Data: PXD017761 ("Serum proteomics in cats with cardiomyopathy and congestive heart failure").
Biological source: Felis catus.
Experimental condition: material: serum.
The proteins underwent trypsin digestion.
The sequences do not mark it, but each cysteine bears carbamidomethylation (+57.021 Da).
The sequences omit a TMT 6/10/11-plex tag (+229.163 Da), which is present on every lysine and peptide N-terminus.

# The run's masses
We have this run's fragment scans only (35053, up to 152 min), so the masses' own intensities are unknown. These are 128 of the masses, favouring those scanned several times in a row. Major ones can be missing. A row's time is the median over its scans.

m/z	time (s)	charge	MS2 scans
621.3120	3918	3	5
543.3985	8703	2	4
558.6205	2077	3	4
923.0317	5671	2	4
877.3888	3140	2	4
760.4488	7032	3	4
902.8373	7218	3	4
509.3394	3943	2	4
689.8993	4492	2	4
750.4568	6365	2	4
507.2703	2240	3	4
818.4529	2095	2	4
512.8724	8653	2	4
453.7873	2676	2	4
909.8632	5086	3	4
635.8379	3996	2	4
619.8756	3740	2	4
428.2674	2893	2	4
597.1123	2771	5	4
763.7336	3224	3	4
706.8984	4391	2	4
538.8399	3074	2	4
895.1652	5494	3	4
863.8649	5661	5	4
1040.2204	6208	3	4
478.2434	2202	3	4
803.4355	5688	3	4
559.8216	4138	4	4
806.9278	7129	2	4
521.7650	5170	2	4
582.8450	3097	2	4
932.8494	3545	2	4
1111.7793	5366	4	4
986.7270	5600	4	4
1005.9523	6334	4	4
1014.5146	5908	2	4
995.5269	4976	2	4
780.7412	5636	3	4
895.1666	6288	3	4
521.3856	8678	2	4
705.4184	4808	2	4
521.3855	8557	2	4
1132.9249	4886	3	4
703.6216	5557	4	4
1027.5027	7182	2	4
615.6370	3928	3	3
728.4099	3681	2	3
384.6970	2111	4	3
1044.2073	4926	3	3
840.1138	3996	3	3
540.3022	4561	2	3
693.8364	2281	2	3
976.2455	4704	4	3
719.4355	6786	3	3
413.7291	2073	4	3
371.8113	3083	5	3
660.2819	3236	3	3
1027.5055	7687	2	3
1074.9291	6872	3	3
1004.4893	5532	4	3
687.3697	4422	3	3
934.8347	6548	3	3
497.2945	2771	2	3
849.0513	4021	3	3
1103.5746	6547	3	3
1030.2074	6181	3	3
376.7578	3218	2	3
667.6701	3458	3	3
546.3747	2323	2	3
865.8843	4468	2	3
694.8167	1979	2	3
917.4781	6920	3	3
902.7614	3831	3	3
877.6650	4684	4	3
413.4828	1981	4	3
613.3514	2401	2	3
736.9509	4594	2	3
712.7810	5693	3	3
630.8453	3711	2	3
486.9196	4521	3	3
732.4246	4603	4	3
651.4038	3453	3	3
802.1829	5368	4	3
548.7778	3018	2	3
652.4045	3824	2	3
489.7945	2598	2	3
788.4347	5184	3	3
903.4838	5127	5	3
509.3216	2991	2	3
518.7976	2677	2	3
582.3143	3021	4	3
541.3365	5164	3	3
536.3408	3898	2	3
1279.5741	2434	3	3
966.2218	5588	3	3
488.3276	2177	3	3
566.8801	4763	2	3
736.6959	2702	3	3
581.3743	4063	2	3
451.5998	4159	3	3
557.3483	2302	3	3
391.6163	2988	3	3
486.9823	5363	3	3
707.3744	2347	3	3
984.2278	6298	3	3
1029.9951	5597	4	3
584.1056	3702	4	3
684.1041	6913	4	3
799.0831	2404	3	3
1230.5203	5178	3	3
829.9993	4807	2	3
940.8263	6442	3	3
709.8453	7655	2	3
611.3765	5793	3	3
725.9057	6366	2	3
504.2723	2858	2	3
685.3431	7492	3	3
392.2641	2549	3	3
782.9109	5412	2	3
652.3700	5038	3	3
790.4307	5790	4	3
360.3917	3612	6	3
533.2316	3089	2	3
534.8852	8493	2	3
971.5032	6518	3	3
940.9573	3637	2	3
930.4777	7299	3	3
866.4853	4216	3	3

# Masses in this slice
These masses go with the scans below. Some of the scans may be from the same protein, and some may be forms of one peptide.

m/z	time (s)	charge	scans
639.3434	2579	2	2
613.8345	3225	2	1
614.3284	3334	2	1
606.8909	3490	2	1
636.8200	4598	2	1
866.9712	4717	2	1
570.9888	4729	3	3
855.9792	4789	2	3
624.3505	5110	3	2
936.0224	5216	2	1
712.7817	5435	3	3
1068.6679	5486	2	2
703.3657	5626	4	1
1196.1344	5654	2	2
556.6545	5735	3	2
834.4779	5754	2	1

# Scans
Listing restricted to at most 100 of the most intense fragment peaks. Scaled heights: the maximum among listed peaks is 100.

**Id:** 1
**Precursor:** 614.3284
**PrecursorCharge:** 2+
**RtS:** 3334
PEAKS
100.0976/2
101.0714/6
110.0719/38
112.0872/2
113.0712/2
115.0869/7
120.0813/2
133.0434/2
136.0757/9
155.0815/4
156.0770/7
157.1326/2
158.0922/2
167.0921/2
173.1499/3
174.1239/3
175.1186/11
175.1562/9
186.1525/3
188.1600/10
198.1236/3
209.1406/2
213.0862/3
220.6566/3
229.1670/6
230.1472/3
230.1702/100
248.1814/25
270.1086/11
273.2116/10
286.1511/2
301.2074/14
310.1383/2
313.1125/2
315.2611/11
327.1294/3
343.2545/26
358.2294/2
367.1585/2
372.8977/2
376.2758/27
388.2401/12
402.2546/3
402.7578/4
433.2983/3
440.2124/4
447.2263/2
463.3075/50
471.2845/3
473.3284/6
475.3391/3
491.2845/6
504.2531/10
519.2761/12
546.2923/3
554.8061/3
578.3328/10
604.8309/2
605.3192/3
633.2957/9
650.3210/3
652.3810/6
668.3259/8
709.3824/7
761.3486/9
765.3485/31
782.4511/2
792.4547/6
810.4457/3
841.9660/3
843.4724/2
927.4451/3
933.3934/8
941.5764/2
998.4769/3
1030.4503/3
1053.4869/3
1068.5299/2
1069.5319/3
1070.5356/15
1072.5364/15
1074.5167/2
Candidate peptides: {"ASMMN[+0.9840]SK": 0.99}
Identified fragments: 230.1702 (tag ion) | 463.3075 (y2) | 765.3485 (b5) | 376.2758 (y1) | 301.2074 (b1) | 519.2761 (b3) | 388.2401 (b2) | 578.3328 (y3) | 273.2116 (a1) | 709.3824 (y4) | 491.2845 (a3) | 927.4451 (y6) | 650.3210 (b4) | 605.3192 (parent-H2O²⁺)

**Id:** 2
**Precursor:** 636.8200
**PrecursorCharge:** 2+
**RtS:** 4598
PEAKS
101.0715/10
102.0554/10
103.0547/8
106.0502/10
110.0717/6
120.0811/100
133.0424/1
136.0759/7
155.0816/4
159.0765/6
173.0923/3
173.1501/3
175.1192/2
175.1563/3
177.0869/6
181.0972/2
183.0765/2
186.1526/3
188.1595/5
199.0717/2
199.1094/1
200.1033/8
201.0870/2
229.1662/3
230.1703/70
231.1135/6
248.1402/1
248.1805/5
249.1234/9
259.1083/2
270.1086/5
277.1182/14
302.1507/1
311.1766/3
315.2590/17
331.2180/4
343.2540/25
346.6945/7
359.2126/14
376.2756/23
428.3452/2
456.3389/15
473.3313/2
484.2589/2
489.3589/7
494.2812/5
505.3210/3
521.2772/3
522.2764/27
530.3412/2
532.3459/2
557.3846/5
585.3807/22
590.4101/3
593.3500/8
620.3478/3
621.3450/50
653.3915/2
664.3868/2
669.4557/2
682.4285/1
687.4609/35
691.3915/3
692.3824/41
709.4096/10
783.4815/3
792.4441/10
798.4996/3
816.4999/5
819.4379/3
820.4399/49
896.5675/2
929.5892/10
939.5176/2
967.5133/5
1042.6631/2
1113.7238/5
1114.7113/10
Candidate peptides: {"EYVAQFEAS": 0.99}
Identified fragments: 120.0811 (imm. F) | 230.1703 (tag ion) | 621.3450 (b3) | 820.4399 (b5) | 692.3824 (b4) | 522.2764 (b2) | 359.2126 (b1) | 277.1182 (int(FE)) | 102.0554 (imm. E) | 106.0502 (y1) | 792.4441 (a5) | 101.0715 (imm. Q) | 249.1234 (int(FE-CO)) | 200.1033 (int(AQ)) | 593.3500 (a3) | 136.0759 (imm. Y) | 177.0869 (y2) | 159.0765 (y2-H2O) | 967.5133 (b6) | 494.2812 (a2) | 331.2180 (a1) | 173.0923 (int(EA-CO)) | 183.0765 (int(EA-H2O)) | 259.1083 (int(FE-H2O)) | 664.3868 (a4) | 939.5176 (a6) | 201.0870 (int(EA))

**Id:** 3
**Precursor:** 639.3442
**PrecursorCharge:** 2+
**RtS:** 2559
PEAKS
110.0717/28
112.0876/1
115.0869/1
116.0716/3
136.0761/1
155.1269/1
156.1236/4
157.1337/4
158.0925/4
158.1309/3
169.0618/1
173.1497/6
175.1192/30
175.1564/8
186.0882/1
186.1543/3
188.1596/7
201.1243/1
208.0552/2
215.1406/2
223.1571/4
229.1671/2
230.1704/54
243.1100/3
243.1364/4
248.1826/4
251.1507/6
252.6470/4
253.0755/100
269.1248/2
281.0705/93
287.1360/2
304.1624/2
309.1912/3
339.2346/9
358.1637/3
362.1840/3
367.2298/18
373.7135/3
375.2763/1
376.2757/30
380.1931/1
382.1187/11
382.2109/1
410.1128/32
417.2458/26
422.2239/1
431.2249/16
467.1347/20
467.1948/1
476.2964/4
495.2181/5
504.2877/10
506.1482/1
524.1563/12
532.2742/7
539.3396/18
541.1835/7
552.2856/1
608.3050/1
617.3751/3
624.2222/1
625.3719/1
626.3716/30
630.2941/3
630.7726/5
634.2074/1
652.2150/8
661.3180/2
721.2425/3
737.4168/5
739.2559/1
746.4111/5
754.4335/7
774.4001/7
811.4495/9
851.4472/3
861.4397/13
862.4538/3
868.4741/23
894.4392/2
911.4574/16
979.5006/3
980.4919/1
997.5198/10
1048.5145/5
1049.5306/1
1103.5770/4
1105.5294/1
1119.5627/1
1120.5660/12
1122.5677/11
Candidate peptides: {"HHLEDLER": 0.99}
Identified fragments: 230.1704 (tag ion) | 175.1192 (y1) | 110.0717 (imm. H) | 417.2458 (y3) | 367.2298 (b1) | 431.2249 (b5²⁺) | 911.4574 (y7) | 861.4397 (b5) | 504.2877 (b2) | 339.2346 (a1) | 532.2742 (y4) | 774.4001 (y6) | 495.2181 (int(HLED)) | 746.4111 (b4) | 1103.5770 (b7) | 158.0925 (y1-NH3) | 476.2964 (a2) | 358.1637 (int(LED)) | 373.7135 (b4²⁺) | 617.3751 (b3) | 362.1840 (int(HLE-H2O)) | 287.1360 (y2-NH3) | 894.4392 (y7-NH3) | 304.1624 (y2) | 661.3180 (y5) | 112.0876 (imm. R-NH3) | 422.2239 (b5-H2O²⁺) | 552.2856 (b7²⁺) | 380.1931 (int(HLE))

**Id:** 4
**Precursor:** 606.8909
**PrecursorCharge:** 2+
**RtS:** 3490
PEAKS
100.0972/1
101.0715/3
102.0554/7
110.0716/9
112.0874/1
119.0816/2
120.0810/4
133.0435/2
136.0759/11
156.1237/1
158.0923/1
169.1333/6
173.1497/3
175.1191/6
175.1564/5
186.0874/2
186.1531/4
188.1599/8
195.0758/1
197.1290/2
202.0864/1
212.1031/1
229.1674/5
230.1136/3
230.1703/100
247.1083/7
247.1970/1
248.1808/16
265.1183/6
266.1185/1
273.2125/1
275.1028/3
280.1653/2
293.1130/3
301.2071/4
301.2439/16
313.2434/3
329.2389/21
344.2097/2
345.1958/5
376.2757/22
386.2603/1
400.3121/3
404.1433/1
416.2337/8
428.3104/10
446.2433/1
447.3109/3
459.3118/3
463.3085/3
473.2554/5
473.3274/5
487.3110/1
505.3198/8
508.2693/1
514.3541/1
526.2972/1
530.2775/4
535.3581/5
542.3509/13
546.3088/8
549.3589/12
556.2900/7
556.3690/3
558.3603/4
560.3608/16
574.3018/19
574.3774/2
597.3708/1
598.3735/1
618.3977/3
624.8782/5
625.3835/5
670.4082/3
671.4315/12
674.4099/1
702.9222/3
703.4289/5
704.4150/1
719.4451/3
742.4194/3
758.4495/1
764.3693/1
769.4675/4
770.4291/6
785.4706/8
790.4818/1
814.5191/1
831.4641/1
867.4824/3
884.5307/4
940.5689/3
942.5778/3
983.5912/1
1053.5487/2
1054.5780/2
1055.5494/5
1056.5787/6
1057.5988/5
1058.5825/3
Candidate peptides: {"VVNPTKP": 0.99}
Identified fragments: 230.1703 (tag ion) | 329.2389 (b1) | 301.2439 (a1) | 542.3509 (b3) | 671.4315 (y4) | 549.3589 (b6²⁺) | 428.3104 (b2) | 785.4706 (y5) | 473.3274 (y2) | 884.5307 (y6) | 556.3690 (y3-H2O) | 400.3121 (a2) | 574.3774 (y3) | 514.3541 (a3) | 598.3735 (parent-NH3²⁺)

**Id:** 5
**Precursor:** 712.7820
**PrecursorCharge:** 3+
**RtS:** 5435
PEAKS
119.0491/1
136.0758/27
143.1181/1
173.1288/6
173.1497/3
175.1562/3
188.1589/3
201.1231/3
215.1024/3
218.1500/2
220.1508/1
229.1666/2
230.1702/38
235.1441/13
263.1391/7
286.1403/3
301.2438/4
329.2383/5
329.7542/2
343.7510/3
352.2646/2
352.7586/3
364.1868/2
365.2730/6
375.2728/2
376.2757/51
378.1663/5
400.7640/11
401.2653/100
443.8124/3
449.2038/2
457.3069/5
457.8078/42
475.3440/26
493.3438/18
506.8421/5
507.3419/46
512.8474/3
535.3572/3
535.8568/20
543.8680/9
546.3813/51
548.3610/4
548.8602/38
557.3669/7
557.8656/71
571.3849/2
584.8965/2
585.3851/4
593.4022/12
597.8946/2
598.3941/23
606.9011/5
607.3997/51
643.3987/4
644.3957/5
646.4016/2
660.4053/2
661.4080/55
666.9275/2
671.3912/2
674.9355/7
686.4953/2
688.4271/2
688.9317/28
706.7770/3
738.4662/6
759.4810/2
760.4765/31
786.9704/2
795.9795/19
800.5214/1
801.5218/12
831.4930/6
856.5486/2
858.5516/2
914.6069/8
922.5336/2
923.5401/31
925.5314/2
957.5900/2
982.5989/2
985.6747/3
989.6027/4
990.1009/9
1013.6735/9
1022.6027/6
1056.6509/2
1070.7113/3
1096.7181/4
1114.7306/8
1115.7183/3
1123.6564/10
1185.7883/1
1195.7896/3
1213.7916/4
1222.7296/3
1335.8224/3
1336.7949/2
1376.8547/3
Candidate peptides: {"VKDLVTVYVDAVK": 0.99}
Identified fragments: 401.2653 (b3²⁺) | 557.8656 (b6²⁺) | 661.4080 (y4) | 546.3813 (y3) | 607.3997 (b7²⁺) | 376.2757 (y1) | 507.3419 (b5²⁺) | 457.8078 (b4²⁺) | 548.8602 (b6-H2O²⁺) | 230.1702 (tag ion) | 760.4765 (y5) | 923.5401 (y6) | 688.9317 (b8²⁺) | 136.0758 (imm. Y) | 475.3440 (y2) | 598.3941 (b7-H2O²⁺) | 795.9795 (b10²⁺) | 235.1441 (int(VY-CO)) | 801.5218 (b3) | 1123.6564 (y8) | 1013.6735 (b5) | 1114.7306 (b6) | 914.6069 (b4) | 263.1391 (int(VY)) | 1022.6027 (y7) | 738.4662 (b9²⁺) | 831.4930 (b11²⁺) | 173.1288 (int(VT-CO)) | 329.2383 (b1) | 378.1663 (int(YVD)) | 1213.7916 (b7) | 301.2438 (a1) | 643.3987 (y4-H2O) | 1096.7181 (b6-H2O) | 286.1403 (int(VDA)) | 201.1231 (int(VT)) | 706.7770 (parent-H2O³⁺) | 215.1024 (int(VD)) | 343.7510 (b2²⁺) | 1195.7896 (b7-H2O) | 1222.7296 (y9) | 985.6747 (a5) | 1376.8547 (b8) | 449.2038 (int(YVDA)) | 786.9704 (b10-H2O²⁺) | 364.1868 (int(TVY)) | 686.4953 (b2)

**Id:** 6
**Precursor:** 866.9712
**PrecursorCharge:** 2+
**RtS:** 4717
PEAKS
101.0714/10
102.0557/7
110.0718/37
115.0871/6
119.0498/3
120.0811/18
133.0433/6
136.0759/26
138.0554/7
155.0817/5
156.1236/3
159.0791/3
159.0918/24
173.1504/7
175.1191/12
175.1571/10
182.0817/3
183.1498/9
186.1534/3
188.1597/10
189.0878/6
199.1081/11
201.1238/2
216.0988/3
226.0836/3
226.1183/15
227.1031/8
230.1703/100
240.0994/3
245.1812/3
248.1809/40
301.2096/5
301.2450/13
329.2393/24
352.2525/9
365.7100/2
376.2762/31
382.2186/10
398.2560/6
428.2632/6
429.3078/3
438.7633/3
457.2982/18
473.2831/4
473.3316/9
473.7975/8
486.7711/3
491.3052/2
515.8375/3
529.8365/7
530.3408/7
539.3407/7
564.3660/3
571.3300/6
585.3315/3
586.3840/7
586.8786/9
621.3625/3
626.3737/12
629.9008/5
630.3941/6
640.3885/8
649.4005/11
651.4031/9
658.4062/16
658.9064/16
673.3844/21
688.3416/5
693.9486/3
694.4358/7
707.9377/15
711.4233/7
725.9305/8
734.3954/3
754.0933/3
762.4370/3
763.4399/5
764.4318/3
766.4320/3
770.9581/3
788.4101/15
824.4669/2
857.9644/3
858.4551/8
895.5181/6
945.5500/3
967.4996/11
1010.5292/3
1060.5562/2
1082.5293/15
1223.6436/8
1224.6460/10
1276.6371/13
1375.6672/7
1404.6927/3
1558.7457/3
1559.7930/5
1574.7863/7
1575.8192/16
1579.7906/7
Candidate peptides: {"VQPYLDDFQK plus a sodium ion in place of a proton (+21.982 Da), site not determined": 0.90}
Identified fragments: 230.1703 (tag ion) | 376.2762 (y1) | 136.0759 (imm. Y) | 329.2393 (b1) | 457.2982 (b2) | 120.0811 (imm. F) | 1082.5293 (b7) | 301.2450 (a1) | 1276.6371 (y8) | 967.4996 (b6) | 101.0714 (imm. Q) | 651.4031 (y3) | 858.4551 (parent-NH3²⁺) | 766.4320 (y4) | 857.9644 (parent-H2O²⁺) | 429.3078 (a2) | 1404.6927 (y9)

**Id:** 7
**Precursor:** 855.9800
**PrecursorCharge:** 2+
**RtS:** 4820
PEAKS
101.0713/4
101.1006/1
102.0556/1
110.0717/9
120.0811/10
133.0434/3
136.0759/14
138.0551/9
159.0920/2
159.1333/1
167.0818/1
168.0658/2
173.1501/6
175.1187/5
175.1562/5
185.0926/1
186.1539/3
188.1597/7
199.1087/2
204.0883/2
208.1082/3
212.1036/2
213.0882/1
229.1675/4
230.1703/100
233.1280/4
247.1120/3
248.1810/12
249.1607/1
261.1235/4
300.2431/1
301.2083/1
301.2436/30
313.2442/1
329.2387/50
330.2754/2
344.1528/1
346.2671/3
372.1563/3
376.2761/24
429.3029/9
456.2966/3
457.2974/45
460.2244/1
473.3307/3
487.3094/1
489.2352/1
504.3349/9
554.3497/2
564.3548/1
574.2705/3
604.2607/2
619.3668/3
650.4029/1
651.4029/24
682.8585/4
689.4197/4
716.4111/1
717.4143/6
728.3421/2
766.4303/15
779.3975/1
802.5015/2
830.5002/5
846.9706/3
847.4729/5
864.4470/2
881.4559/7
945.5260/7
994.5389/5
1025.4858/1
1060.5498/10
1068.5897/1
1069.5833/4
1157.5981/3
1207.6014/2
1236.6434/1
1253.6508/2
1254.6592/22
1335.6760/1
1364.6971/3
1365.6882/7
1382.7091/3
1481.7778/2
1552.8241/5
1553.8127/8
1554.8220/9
Against scan 6, the neutral mass is about 21.98 Da lighter. Shared peaks include scan 6's b1, b2, y1, y3 and y4. Shifted by that mass: scan 6's b6 to 945.5260, b7 to 1060.5498, y8 to 1254.6592, y9 to 1382.7091.
Candidate peptides: {"VQPYLDDFQK": 0.99}
Identified fragments: 230.1703 (tag ion) | 329.2387 (b1) | 457.2974 (b2) | 301.2436 (a1) | 376.2761 (y1) | 651.4029 (y3) | 1254.6592 (y8) | 766.4303 (y4) | 136.0759 (imm. Y) | 120.0811 (imm. F) | 1060.5498 (b7) | 429.3029 (a2) | 504.3349 (y2) | 945.5260 (b6) | 1365.6882 (y9-NH3) | 881.4559 (y5) | 717.4143 (b4) | 994.5389 (y6) | 847.4729 (parent-H2O²⁺ M+1) | 830.5002 (b5) | 261.1235 (int(PY)) | 101.0713 (imm. Q) | 682.8585 (y9-H2O²⁺) | 689.4197 (a4) | 233.1280 (int(PY-CO)) | 1157.5981 (y7) | 1382.7091 (y9) | 846.9706 (parent-H2O²⁺) | 1364.6971 (y9-H2O) | 554.3497 (b3) | 604.2607 (int(PYLDD)) | 802.5015 (a5) | 1335.6760 (b9) | 489.2352 (int(PYLD)) | 1236.6434 (y8-H2O) | 487.3094 (y2-NH3)

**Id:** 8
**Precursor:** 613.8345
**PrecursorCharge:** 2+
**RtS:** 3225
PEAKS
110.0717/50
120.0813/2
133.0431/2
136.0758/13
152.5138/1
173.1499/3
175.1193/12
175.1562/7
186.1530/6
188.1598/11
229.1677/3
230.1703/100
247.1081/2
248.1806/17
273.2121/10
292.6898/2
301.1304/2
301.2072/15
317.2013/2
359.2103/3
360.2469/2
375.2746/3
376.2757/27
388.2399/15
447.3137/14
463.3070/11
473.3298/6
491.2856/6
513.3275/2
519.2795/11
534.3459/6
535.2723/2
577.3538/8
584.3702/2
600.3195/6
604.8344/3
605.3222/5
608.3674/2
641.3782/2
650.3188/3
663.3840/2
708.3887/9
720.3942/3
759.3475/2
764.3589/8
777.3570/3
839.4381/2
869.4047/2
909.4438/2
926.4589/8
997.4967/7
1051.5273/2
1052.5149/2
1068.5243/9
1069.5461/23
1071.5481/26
Against scan 1, the neutral mass is about 0.99 Da lighter. Shared peaks include that scan's b1, b2, b3, b4, y1 and y2. Moved by the same mass: scan 1's b5 to 764.3589, y3 to 577.3538, y4 to 708.3887, y6 to 926.4589.
Candidate peptides: {"ASMMNSK": 0.99}
Identified fragments: 230.1703 (tag ion) | 376.2757 (y1) | 301.2072 (b1) | 388.2399 (b2) | 463.3070 (y2) | 519.2795 (b3) | 273.2121 (a1) | 708.3887 (y4) | 764.3589 (b5) | 926.4589 (y6) | 577.3538 (y3) | 491.2856 (a3) | 605.3222 (parent-NH3²⁺) | 604.8344 (parent-H2O²⁺) | 650.3188 (b4) | 360.2469 (a2) | 839.4381 (y5) | 909.4438 (y6-NH3)

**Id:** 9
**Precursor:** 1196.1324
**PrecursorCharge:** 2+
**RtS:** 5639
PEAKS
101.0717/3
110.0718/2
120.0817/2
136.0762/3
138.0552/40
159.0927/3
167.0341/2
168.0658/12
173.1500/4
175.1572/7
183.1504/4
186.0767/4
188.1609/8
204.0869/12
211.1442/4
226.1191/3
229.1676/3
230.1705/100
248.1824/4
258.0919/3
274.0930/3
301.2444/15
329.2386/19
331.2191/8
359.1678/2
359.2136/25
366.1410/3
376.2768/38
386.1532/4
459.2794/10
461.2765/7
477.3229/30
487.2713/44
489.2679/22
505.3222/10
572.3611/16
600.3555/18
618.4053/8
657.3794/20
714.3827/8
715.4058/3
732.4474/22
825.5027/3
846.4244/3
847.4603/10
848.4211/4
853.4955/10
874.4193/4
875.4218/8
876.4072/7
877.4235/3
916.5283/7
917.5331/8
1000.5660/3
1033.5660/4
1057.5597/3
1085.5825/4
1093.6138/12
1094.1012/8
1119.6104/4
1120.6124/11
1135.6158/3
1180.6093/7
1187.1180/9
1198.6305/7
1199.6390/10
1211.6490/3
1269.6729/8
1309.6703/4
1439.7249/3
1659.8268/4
Candidate peptides: {"EQIGPVTQEFWDNLEK": 0.99}
Identified fragments: 230.1705 (tag ion) | 487.2713 (b2) | 376.2768 (y1) | 359.2136 (b1) | 732.4474 (y4) | 657.3794 (b4) | 600.3555 (b3) | 572.3611 (a3) | 847.4603 (y5) | 459.2794 (a2) | 853.4955 (b6) | 505.3222 (y2) | 1187.1180 (parent-H2O²⁺) | 331.2191 (a1) | 618.4053 (y3) | 1180.6093 (y7) | 1659.8268 (b12) | 1309.6703 (y8) | 1033.5660 (y6) | 825.5027 (a6) | 101.0717 (imm. Q) | 1211.6490 (b9) | 159.0927 (imm. W) | 120.0817 (imm. F)

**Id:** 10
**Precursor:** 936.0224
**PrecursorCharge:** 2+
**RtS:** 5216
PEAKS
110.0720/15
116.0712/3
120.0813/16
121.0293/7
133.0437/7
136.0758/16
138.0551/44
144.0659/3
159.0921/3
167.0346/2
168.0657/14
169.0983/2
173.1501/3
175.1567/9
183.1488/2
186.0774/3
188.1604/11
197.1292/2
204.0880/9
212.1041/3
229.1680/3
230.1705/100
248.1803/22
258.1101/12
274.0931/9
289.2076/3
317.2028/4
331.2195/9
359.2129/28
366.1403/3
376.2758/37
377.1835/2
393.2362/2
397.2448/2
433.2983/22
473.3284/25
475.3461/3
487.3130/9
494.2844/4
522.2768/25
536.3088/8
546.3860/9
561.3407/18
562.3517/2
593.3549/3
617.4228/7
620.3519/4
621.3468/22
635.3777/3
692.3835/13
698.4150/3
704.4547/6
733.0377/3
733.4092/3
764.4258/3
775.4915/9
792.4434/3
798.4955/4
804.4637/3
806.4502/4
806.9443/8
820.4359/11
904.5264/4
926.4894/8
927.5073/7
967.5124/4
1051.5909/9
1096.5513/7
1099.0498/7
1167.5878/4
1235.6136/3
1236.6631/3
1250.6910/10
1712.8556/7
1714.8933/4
Relative to scan 2, this peptide measures about 598.40 Da heavier. Recurring here: that scan's b1, b2, b3, b4, b5 and b6. Moved by the same mass: that scan's y1 to 704.4547 (y5 here), y2 to 775.4915 (y6 here).
Candidate peptides: {"EYVAQFEASALGK": 0.99}
Identified fragments: 230.1705 (tag ion) | 376.2758 (y1) | 359.2129 (b1) | 522.2768 (b2) | 433.2983 (y2) | 621.3468 (b3) | 120.0813 (imm. F) | 136.0758 (imm. Y) | 692.3835 (b4) | 820.4359 (b5) | 1250.6910 (y10) | 775.4915 (y6) | 546.3860 (y3) | 1051.5909 (y8) | 331.2195 (a1) | 1096.5513 (b7) | 617.4228 (y4) | 927.5073 (parent-NH3²⁺) | 704.4547 (y5) | 1167.5878 (b8) | 904.5264 (y7) | 967.5124 (b6) | 494.2844 (a2) | 593.3549 (a3) | 792.4434 (a5)

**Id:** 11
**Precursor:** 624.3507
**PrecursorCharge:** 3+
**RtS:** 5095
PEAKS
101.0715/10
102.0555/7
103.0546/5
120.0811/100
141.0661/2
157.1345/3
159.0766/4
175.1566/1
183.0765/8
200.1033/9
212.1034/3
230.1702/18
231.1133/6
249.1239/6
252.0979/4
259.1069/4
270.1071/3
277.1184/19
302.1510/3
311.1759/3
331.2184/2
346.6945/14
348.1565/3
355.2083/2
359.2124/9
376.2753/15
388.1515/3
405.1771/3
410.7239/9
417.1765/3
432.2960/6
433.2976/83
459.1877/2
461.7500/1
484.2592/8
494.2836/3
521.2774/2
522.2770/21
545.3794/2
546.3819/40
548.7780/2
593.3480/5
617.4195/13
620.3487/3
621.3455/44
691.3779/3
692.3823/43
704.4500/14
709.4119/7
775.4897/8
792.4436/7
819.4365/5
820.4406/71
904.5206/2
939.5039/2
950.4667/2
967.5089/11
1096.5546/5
Same neutral mass as scan 10, at another charge, but 2 min earlier. Shared peaks include that scan's b6, b7, y1, y2, y3, y4, y5 and y6.
Candidate peptides: {"EYVAQFEASALGK": 0.99}
Identified fragments: 120.0811 (imm. F) | 433.2976 (y2) | 820.4406 (b5) | 621.3455 (b3) | 692.3823 (b4) | 546.3819 (y3) | 522.2770 (b2) | 277.1184 (int(FE)) | 230.1702 (tag ion) | 376.2753 (y1) | 704.4500 (y5) | 617.4195 (y4) | 967.5089 (b6) | 101.0715 (imm. Q) | 359.2124 (b1) | 200.1033 (int(AQ)) | 775.4897 (y6) | 792.4436 (a5) | 102.0555 (imm. E) | 249.1239 (int(FE-CO)) | 593.3480 (a3) | 1096.5546 (b7) | 159.0766 (int(AS)) | 259.1069 (int(FE-H2O)) | 494.2836 (a2) | 348.1565 (int(FEA)) | 405.1771 (int(QFE)) | 141.0661 (int(AS-H2O)) | 331.2184 (a1)

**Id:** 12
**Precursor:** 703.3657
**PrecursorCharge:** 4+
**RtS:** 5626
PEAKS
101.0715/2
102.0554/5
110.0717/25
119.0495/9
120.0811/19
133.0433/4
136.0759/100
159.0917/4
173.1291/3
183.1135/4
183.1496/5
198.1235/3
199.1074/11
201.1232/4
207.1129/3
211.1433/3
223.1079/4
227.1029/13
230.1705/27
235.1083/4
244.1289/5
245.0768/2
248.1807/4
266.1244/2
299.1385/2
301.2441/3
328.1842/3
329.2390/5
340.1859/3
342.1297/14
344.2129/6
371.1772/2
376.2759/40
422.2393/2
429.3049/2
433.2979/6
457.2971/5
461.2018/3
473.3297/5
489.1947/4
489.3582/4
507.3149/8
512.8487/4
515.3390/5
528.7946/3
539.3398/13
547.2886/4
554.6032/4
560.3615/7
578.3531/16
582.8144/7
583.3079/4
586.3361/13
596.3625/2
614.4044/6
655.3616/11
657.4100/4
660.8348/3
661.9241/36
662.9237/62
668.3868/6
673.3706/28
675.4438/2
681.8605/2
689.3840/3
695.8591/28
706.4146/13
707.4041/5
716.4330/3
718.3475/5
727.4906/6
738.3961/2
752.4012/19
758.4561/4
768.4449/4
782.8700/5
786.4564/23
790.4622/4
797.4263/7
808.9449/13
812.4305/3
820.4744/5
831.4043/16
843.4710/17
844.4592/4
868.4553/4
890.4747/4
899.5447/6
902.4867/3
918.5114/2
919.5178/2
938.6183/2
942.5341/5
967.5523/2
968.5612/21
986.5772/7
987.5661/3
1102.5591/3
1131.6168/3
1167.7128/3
Candidate peptides: {"NLESLLSYPEDFACVHQAMK": 0.99}
Identified fragments: 136.0759 (imm. Y) | 376.2759 (y1) | 673.3706 (b4) | 230.1705 (tag ion) | 110.0717 (imm. H) | 786.4564 (b5) | 968.5612 (b7-H2O) | 120.0811 (imm. F) | 843.4710 (y5) | 578.3531 (y3) | 831.4043 (y12²⁺) | 342.1297 (int(PED)) | 706.4146 (y4) | 227.1029 (int(PE)) | 586.3361 (b3) | 655.3616 (b4-H2O) | 199.1074 (int(PE-CO)) | 507.3149 (y2) | 986.5772 (b7) | 344.2129 (b1) | 899.5447 (b6) | 102.0554 (imm. E) | 457.2971 (b2) | 782.8700 (y11²⁺) | 718.3475 (y10²⁺) | 942.5341 (y6) | 758.4561 (a5) | 201.1232 (int(SL)) | 768.4449 (b5-H2O) | 133.0433 (imm. C(cam)) | 489.1947 (int(PEDF)) | 554.6032 (y12³⁺) | 183.1135 (int(SL-H2O)) | 660.8348 (y9²⁺) | 1102.5591 (y7) | 173.1291 (int(SL-CO)) | 689.3840 (y4-NH3) | 1131.6168 (b8-H2O) | 429.3049 (a2) | 266.1244 (int(HQ)) | 422.2393 (y5²⁺) | 245.0768 (int(ED)) | 101.0715 (imm. Q)

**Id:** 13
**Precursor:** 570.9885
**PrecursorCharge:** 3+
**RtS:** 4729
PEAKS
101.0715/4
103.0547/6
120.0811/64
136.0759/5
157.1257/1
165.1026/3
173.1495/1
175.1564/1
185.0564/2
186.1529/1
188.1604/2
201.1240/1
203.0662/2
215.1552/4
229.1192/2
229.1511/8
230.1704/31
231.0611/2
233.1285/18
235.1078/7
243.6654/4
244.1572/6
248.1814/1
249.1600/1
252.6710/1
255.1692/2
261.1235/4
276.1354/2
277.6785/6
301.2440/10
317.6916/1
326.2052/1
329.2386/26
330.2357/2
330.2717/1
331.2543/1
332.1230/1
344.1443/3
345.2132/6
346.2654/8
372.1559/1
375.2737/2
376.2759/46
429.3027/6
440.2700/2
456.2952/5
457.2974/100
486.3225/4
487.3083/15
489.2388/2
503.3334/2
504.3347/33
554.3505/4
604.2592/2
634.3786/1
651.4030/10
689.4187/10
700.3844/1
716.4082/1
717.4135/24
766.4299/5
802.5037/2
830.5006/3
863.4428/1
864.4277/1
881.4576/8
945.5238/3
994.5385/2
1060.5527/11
The same neutral mass as scan 7, at another charge, but 2 min earlier. Shared peaks include that scan's b6, b7, y1, y2, y3, y4, y5 and y6.
Candidate peptides: {"VQPYLDDFQK": 0.99}
Identified fragments: 457.2974 (b2) | 120.0811 (imm. F) | 376.2759 (y1) | 504.3347 (y2) | 230.1704 (tag ion) | 329.2386 (b1) | 717.4135 (b4) | 233.1285 (int(PY-CO)) | 487.3083 (y2-NH3) | 1060.5527 (b7) | 651.4030 (y3) | 689.4187 (a4) | 301.2440 (a1) | 881.4576 (y5) | 244.1572 (y2-NH3²⁺) | 429.3027 (a2) | 766.4299 (y4) | 136.0759 (imm. Y) | 554.3505 (b3) | 261.1235 (int(PY)) | 101.0715 (imm. Q) | 486.3225 (y2-H2O) | 344.1443 (int(LDD)) | 830.5006 (b5) | 945.5238 (b6) | 229.1192 (int(LD)) | 994.5385 (y6) | 231.0611 (int(DD)) | 604.2592 (int(PYLDD)) | 440.2700 (b2-NH3) | 203.0662 (int(DD-CO)) | 802.5037 (a5) | 276.1354 (int(FQ)) | 863.4428 (y5-H2O) | 864.4277 (y5-NH3) | 326.2052 (y3²⁺) | 700.3844 (b4-NH3) | 201.1240 (int(LD-CO)) | 252.6710 (y2²⁺) | 634.3786 (y3-NH3) | 317.6916 (y3-NH3²⁺)

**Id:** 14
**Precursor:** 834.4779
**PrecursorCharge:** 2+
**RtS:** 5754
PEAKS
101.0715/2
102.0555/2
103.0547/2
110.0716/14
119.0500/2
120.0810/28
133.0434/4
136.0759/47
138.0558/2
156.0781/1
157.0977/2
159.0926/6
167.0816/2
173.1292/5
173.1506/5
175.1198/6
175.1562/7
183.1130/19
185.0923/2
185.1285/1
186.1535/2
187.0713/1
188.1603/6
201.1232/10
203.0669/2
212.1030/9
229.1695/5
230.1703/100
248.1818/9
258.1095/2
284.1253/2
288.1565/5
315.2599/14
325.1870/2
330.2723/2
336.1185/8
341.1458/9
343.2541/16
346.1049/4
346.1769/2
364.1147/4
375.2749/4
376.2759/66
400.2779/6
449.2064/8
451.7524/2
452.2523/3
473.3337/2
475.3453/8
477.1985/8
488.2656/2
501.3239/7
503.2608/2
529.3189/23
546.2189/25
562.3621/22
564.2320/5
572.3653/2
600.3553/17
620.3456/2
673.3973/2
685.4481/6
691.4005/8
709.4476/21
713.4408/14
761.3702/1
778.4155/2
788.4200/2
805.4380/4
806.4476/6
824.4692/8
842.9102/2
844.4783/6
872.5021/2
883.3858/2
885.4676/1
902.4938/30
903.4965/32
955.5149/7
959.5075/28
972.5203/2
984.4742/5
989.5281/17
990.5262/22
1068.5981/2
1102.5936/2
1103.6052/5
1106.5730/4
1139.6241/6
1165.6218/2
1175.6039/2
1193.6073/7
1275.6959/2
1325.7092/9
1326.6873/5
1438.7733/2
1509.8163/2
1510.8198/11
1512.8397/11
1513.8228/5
Candidate peptides: {"LGEALMDFSVK": 0.99}
Identified fragments: 230.1703 (tag ion) | 376.2759 (y1) | 959.5075 (b7) | 120.0810 (imm. F) | 529.3189 (b3) | 709.4476 (y4) | 600.3553 (b4) | 343.2541 (b1) | 713.4408 (b5) | 315.2599 (a1) | 1325.7092 (y10) | 475.3453 (y2) | 449.2064 (int(DFSV)) | 824.4692 (y5) | 501.3239 (a3) | 1193.6073 (b9) | 955.5149 (y6) | 844.4783 (b6) | 685.4481 (a5) | 400.2779 (b2) | 1139.6241 (y8) | 1106.5730 (b8) | 1068.5981 (y7) | 258.1095 (int(GEA)) | 572.3653 (a4) | 1175.6039 (b9-H2O) | 102.0555 (imm. E)

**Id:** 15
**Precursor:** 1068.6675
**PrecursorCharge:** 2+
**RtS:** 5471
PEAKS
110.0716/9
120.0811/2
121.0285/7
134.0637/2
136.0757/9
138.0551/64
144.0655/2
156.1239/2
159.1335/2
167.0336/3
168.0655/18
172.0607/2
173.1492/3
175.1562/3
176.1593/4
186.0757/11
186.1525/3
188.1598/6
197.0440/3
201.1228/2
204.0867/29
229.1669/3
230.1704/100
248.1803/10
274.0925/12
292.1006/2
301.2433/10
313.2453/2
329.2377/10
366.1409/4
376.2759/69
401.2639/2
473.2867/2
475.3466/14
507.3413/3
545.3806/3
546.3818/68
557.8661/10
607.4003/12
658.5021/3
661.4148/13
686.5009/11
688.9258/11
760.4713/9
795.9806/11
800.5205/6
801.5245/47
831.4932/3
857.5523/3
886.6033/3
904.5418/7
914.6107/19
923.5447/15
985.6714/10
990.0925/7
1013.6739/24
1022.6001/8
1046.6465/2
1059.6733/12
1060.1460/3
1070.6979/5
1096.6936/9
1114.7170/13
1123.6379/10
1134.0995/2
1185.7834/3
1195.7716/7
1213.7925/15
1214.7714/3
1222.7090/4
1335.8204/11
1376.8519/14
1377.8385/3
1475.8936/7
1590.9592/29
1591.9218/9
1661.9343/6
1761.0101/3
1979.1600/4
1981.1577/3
Same neutral mass as scan 5, in a different charge state. Shared peaks include that scan's y2, y3, y4, y5, y6, y7, y8 and y9.
Candidate peptides: {"VKDLVTVYVDAVK": 0.99}
Identified fragments: 230.1704 (tag ion) | 376.2759 (y1) | 546.3818 (y3) | 801.5245 (b3) | 1590.9592 (b10) | 1013.6739 (b5) | 914.6107 (b4) | 1213.7925 (b7) | 923.5447 (y6) | 475.3466 (y2) | 1376.8519 (b8) | 661.4148 (y4) | 1114.7170 (b6) | 1059.6733 (parent-H2O²⁺) | 607.4003 (b7²⁺) | 686.5009 (b2) | 1335.8204 (y10) | 795.9806 (b10²⁺) | 688.9258 (b8²⁺) | 329.2377 (b1) | 1123.6379 (y8) | 557.8661 (b6²⁺) | 301.2433 (a1) | 136.0757 (imm. Y) | 760.4713 (y5) | 1096.6936 (b6-H2O) | 1022.6001 (y7) | 1195.7716 (b7-H2O) | 904.5418 (y12²⁺) | 1222.7090 (y9) | 831.4932 (b11²⁺) | 1060.1460 (parent-NH3²⁺) | 658.5021 (a2) | 201.1228 (int(VT))

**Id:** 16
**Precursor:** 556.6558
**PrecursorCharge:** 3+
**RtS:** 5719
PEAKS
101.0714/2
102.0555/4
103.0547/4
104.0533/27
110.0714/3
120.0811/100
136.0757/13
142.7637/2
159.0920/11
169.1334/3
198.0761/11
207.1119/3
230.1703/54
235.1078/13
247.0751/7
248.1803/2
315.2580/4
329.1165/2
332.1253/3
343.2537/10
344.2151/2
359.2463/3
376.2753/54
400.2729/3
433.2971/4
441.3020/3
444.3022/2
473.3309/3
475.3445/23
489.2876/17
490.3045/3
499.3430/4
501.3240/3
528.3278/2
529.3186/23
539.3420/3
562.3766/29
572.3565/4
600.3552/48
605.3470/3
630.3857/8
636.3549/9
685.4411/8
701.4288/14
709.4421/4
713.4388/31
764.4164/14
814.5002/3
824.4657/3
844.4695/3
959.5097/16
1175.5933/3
Same neutral mass as scan 14, in a different charge state. Recurring here: scan 14's b4, b5, b6, b7, y1, y2, y4 and y5.
Candidate peptides: {"LGEALMDFSVK": 0.99}
Identified fragments: 120.0811 (imm. F) | 230.1703 (tag ion) | 376.2753 (y1) | 600.3552 (b4) | 713.4388 (b5) | 562.3766 (y3) | 104.0533 (imm. M) | 529.3186 (b3) | 475.3445 (y2) | 959.5097 (b7) | 235.1078 (int(FS)) | 343.2537 (b1) | 685.4411 (a5) | 247.0751 (int(MD)) | 572.3565 (a4) | 102.0555 (imm. E) | 709.4421 (y4) | 315.2580 (a1) | 400.2729 (b2) | 207.1119 (int(FS-CO)) | 824.4657 (y5) | 844.4695 (b6) | 501.3240 (a3) | 1175.5933 (b9-H2O) | 359.2463 (y1-NH3)

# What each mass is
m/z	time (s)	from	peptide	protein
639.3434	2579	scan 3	HHLEDLER	SERPING1
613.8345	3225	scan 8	ASMMNSK	SERPING1
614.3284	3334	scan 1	ASMMN[+0.9840]SK	SERPING1
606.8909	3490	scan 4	VVNPTKP	SERPINA4
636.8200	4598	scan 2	EYVAQFEAS	APOA1
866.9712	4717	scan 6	VQPYLDDFQK with a sodium ion in place of a proton (+21.982 Da) (unlocalised)	APOA1
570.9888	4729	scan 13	VQPYLDDFQK	APOA1
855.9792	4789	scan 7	VQPYLDDFQK	APOA1
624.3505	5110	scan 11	EYVAQFEASALGK	APOA1
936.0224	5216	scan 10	EYVAQFEASALGK	APOA1
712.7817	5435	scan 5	VKDLVTVYVDAVK	APOA1
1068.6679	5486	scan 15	VKDLVTVYVDAVK	APOA1
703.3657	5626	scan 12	NLESLLSYPEDFACVHQAMK	SERPING1
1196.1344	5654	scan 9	EQIGPVTQEFWDNLEK	APOA1
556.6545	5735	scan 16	LGEALMDFSVK	SERPING1
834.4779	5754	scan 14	LGEALMDFSVK	SERPING1

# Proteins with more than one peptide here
- Scans 1, 3, 8, 12, 14 and 16: 4 peptides of Serpin domain-containing protein (SERPING1, A0ABI7Y7Z6). These scans cover residues 154-164, 204-223, 334-340 and 377-384 of its 512 residues.
- Scans 2, 5, 6, 7, 9, 10, 11, 13 and 15: 5 peptides of Apolipoprotein A-I (APOA1, A0ABI7YH13). These scans cover residues 84-96, 101-113, 135-150 and 170-179 of its 316 residues.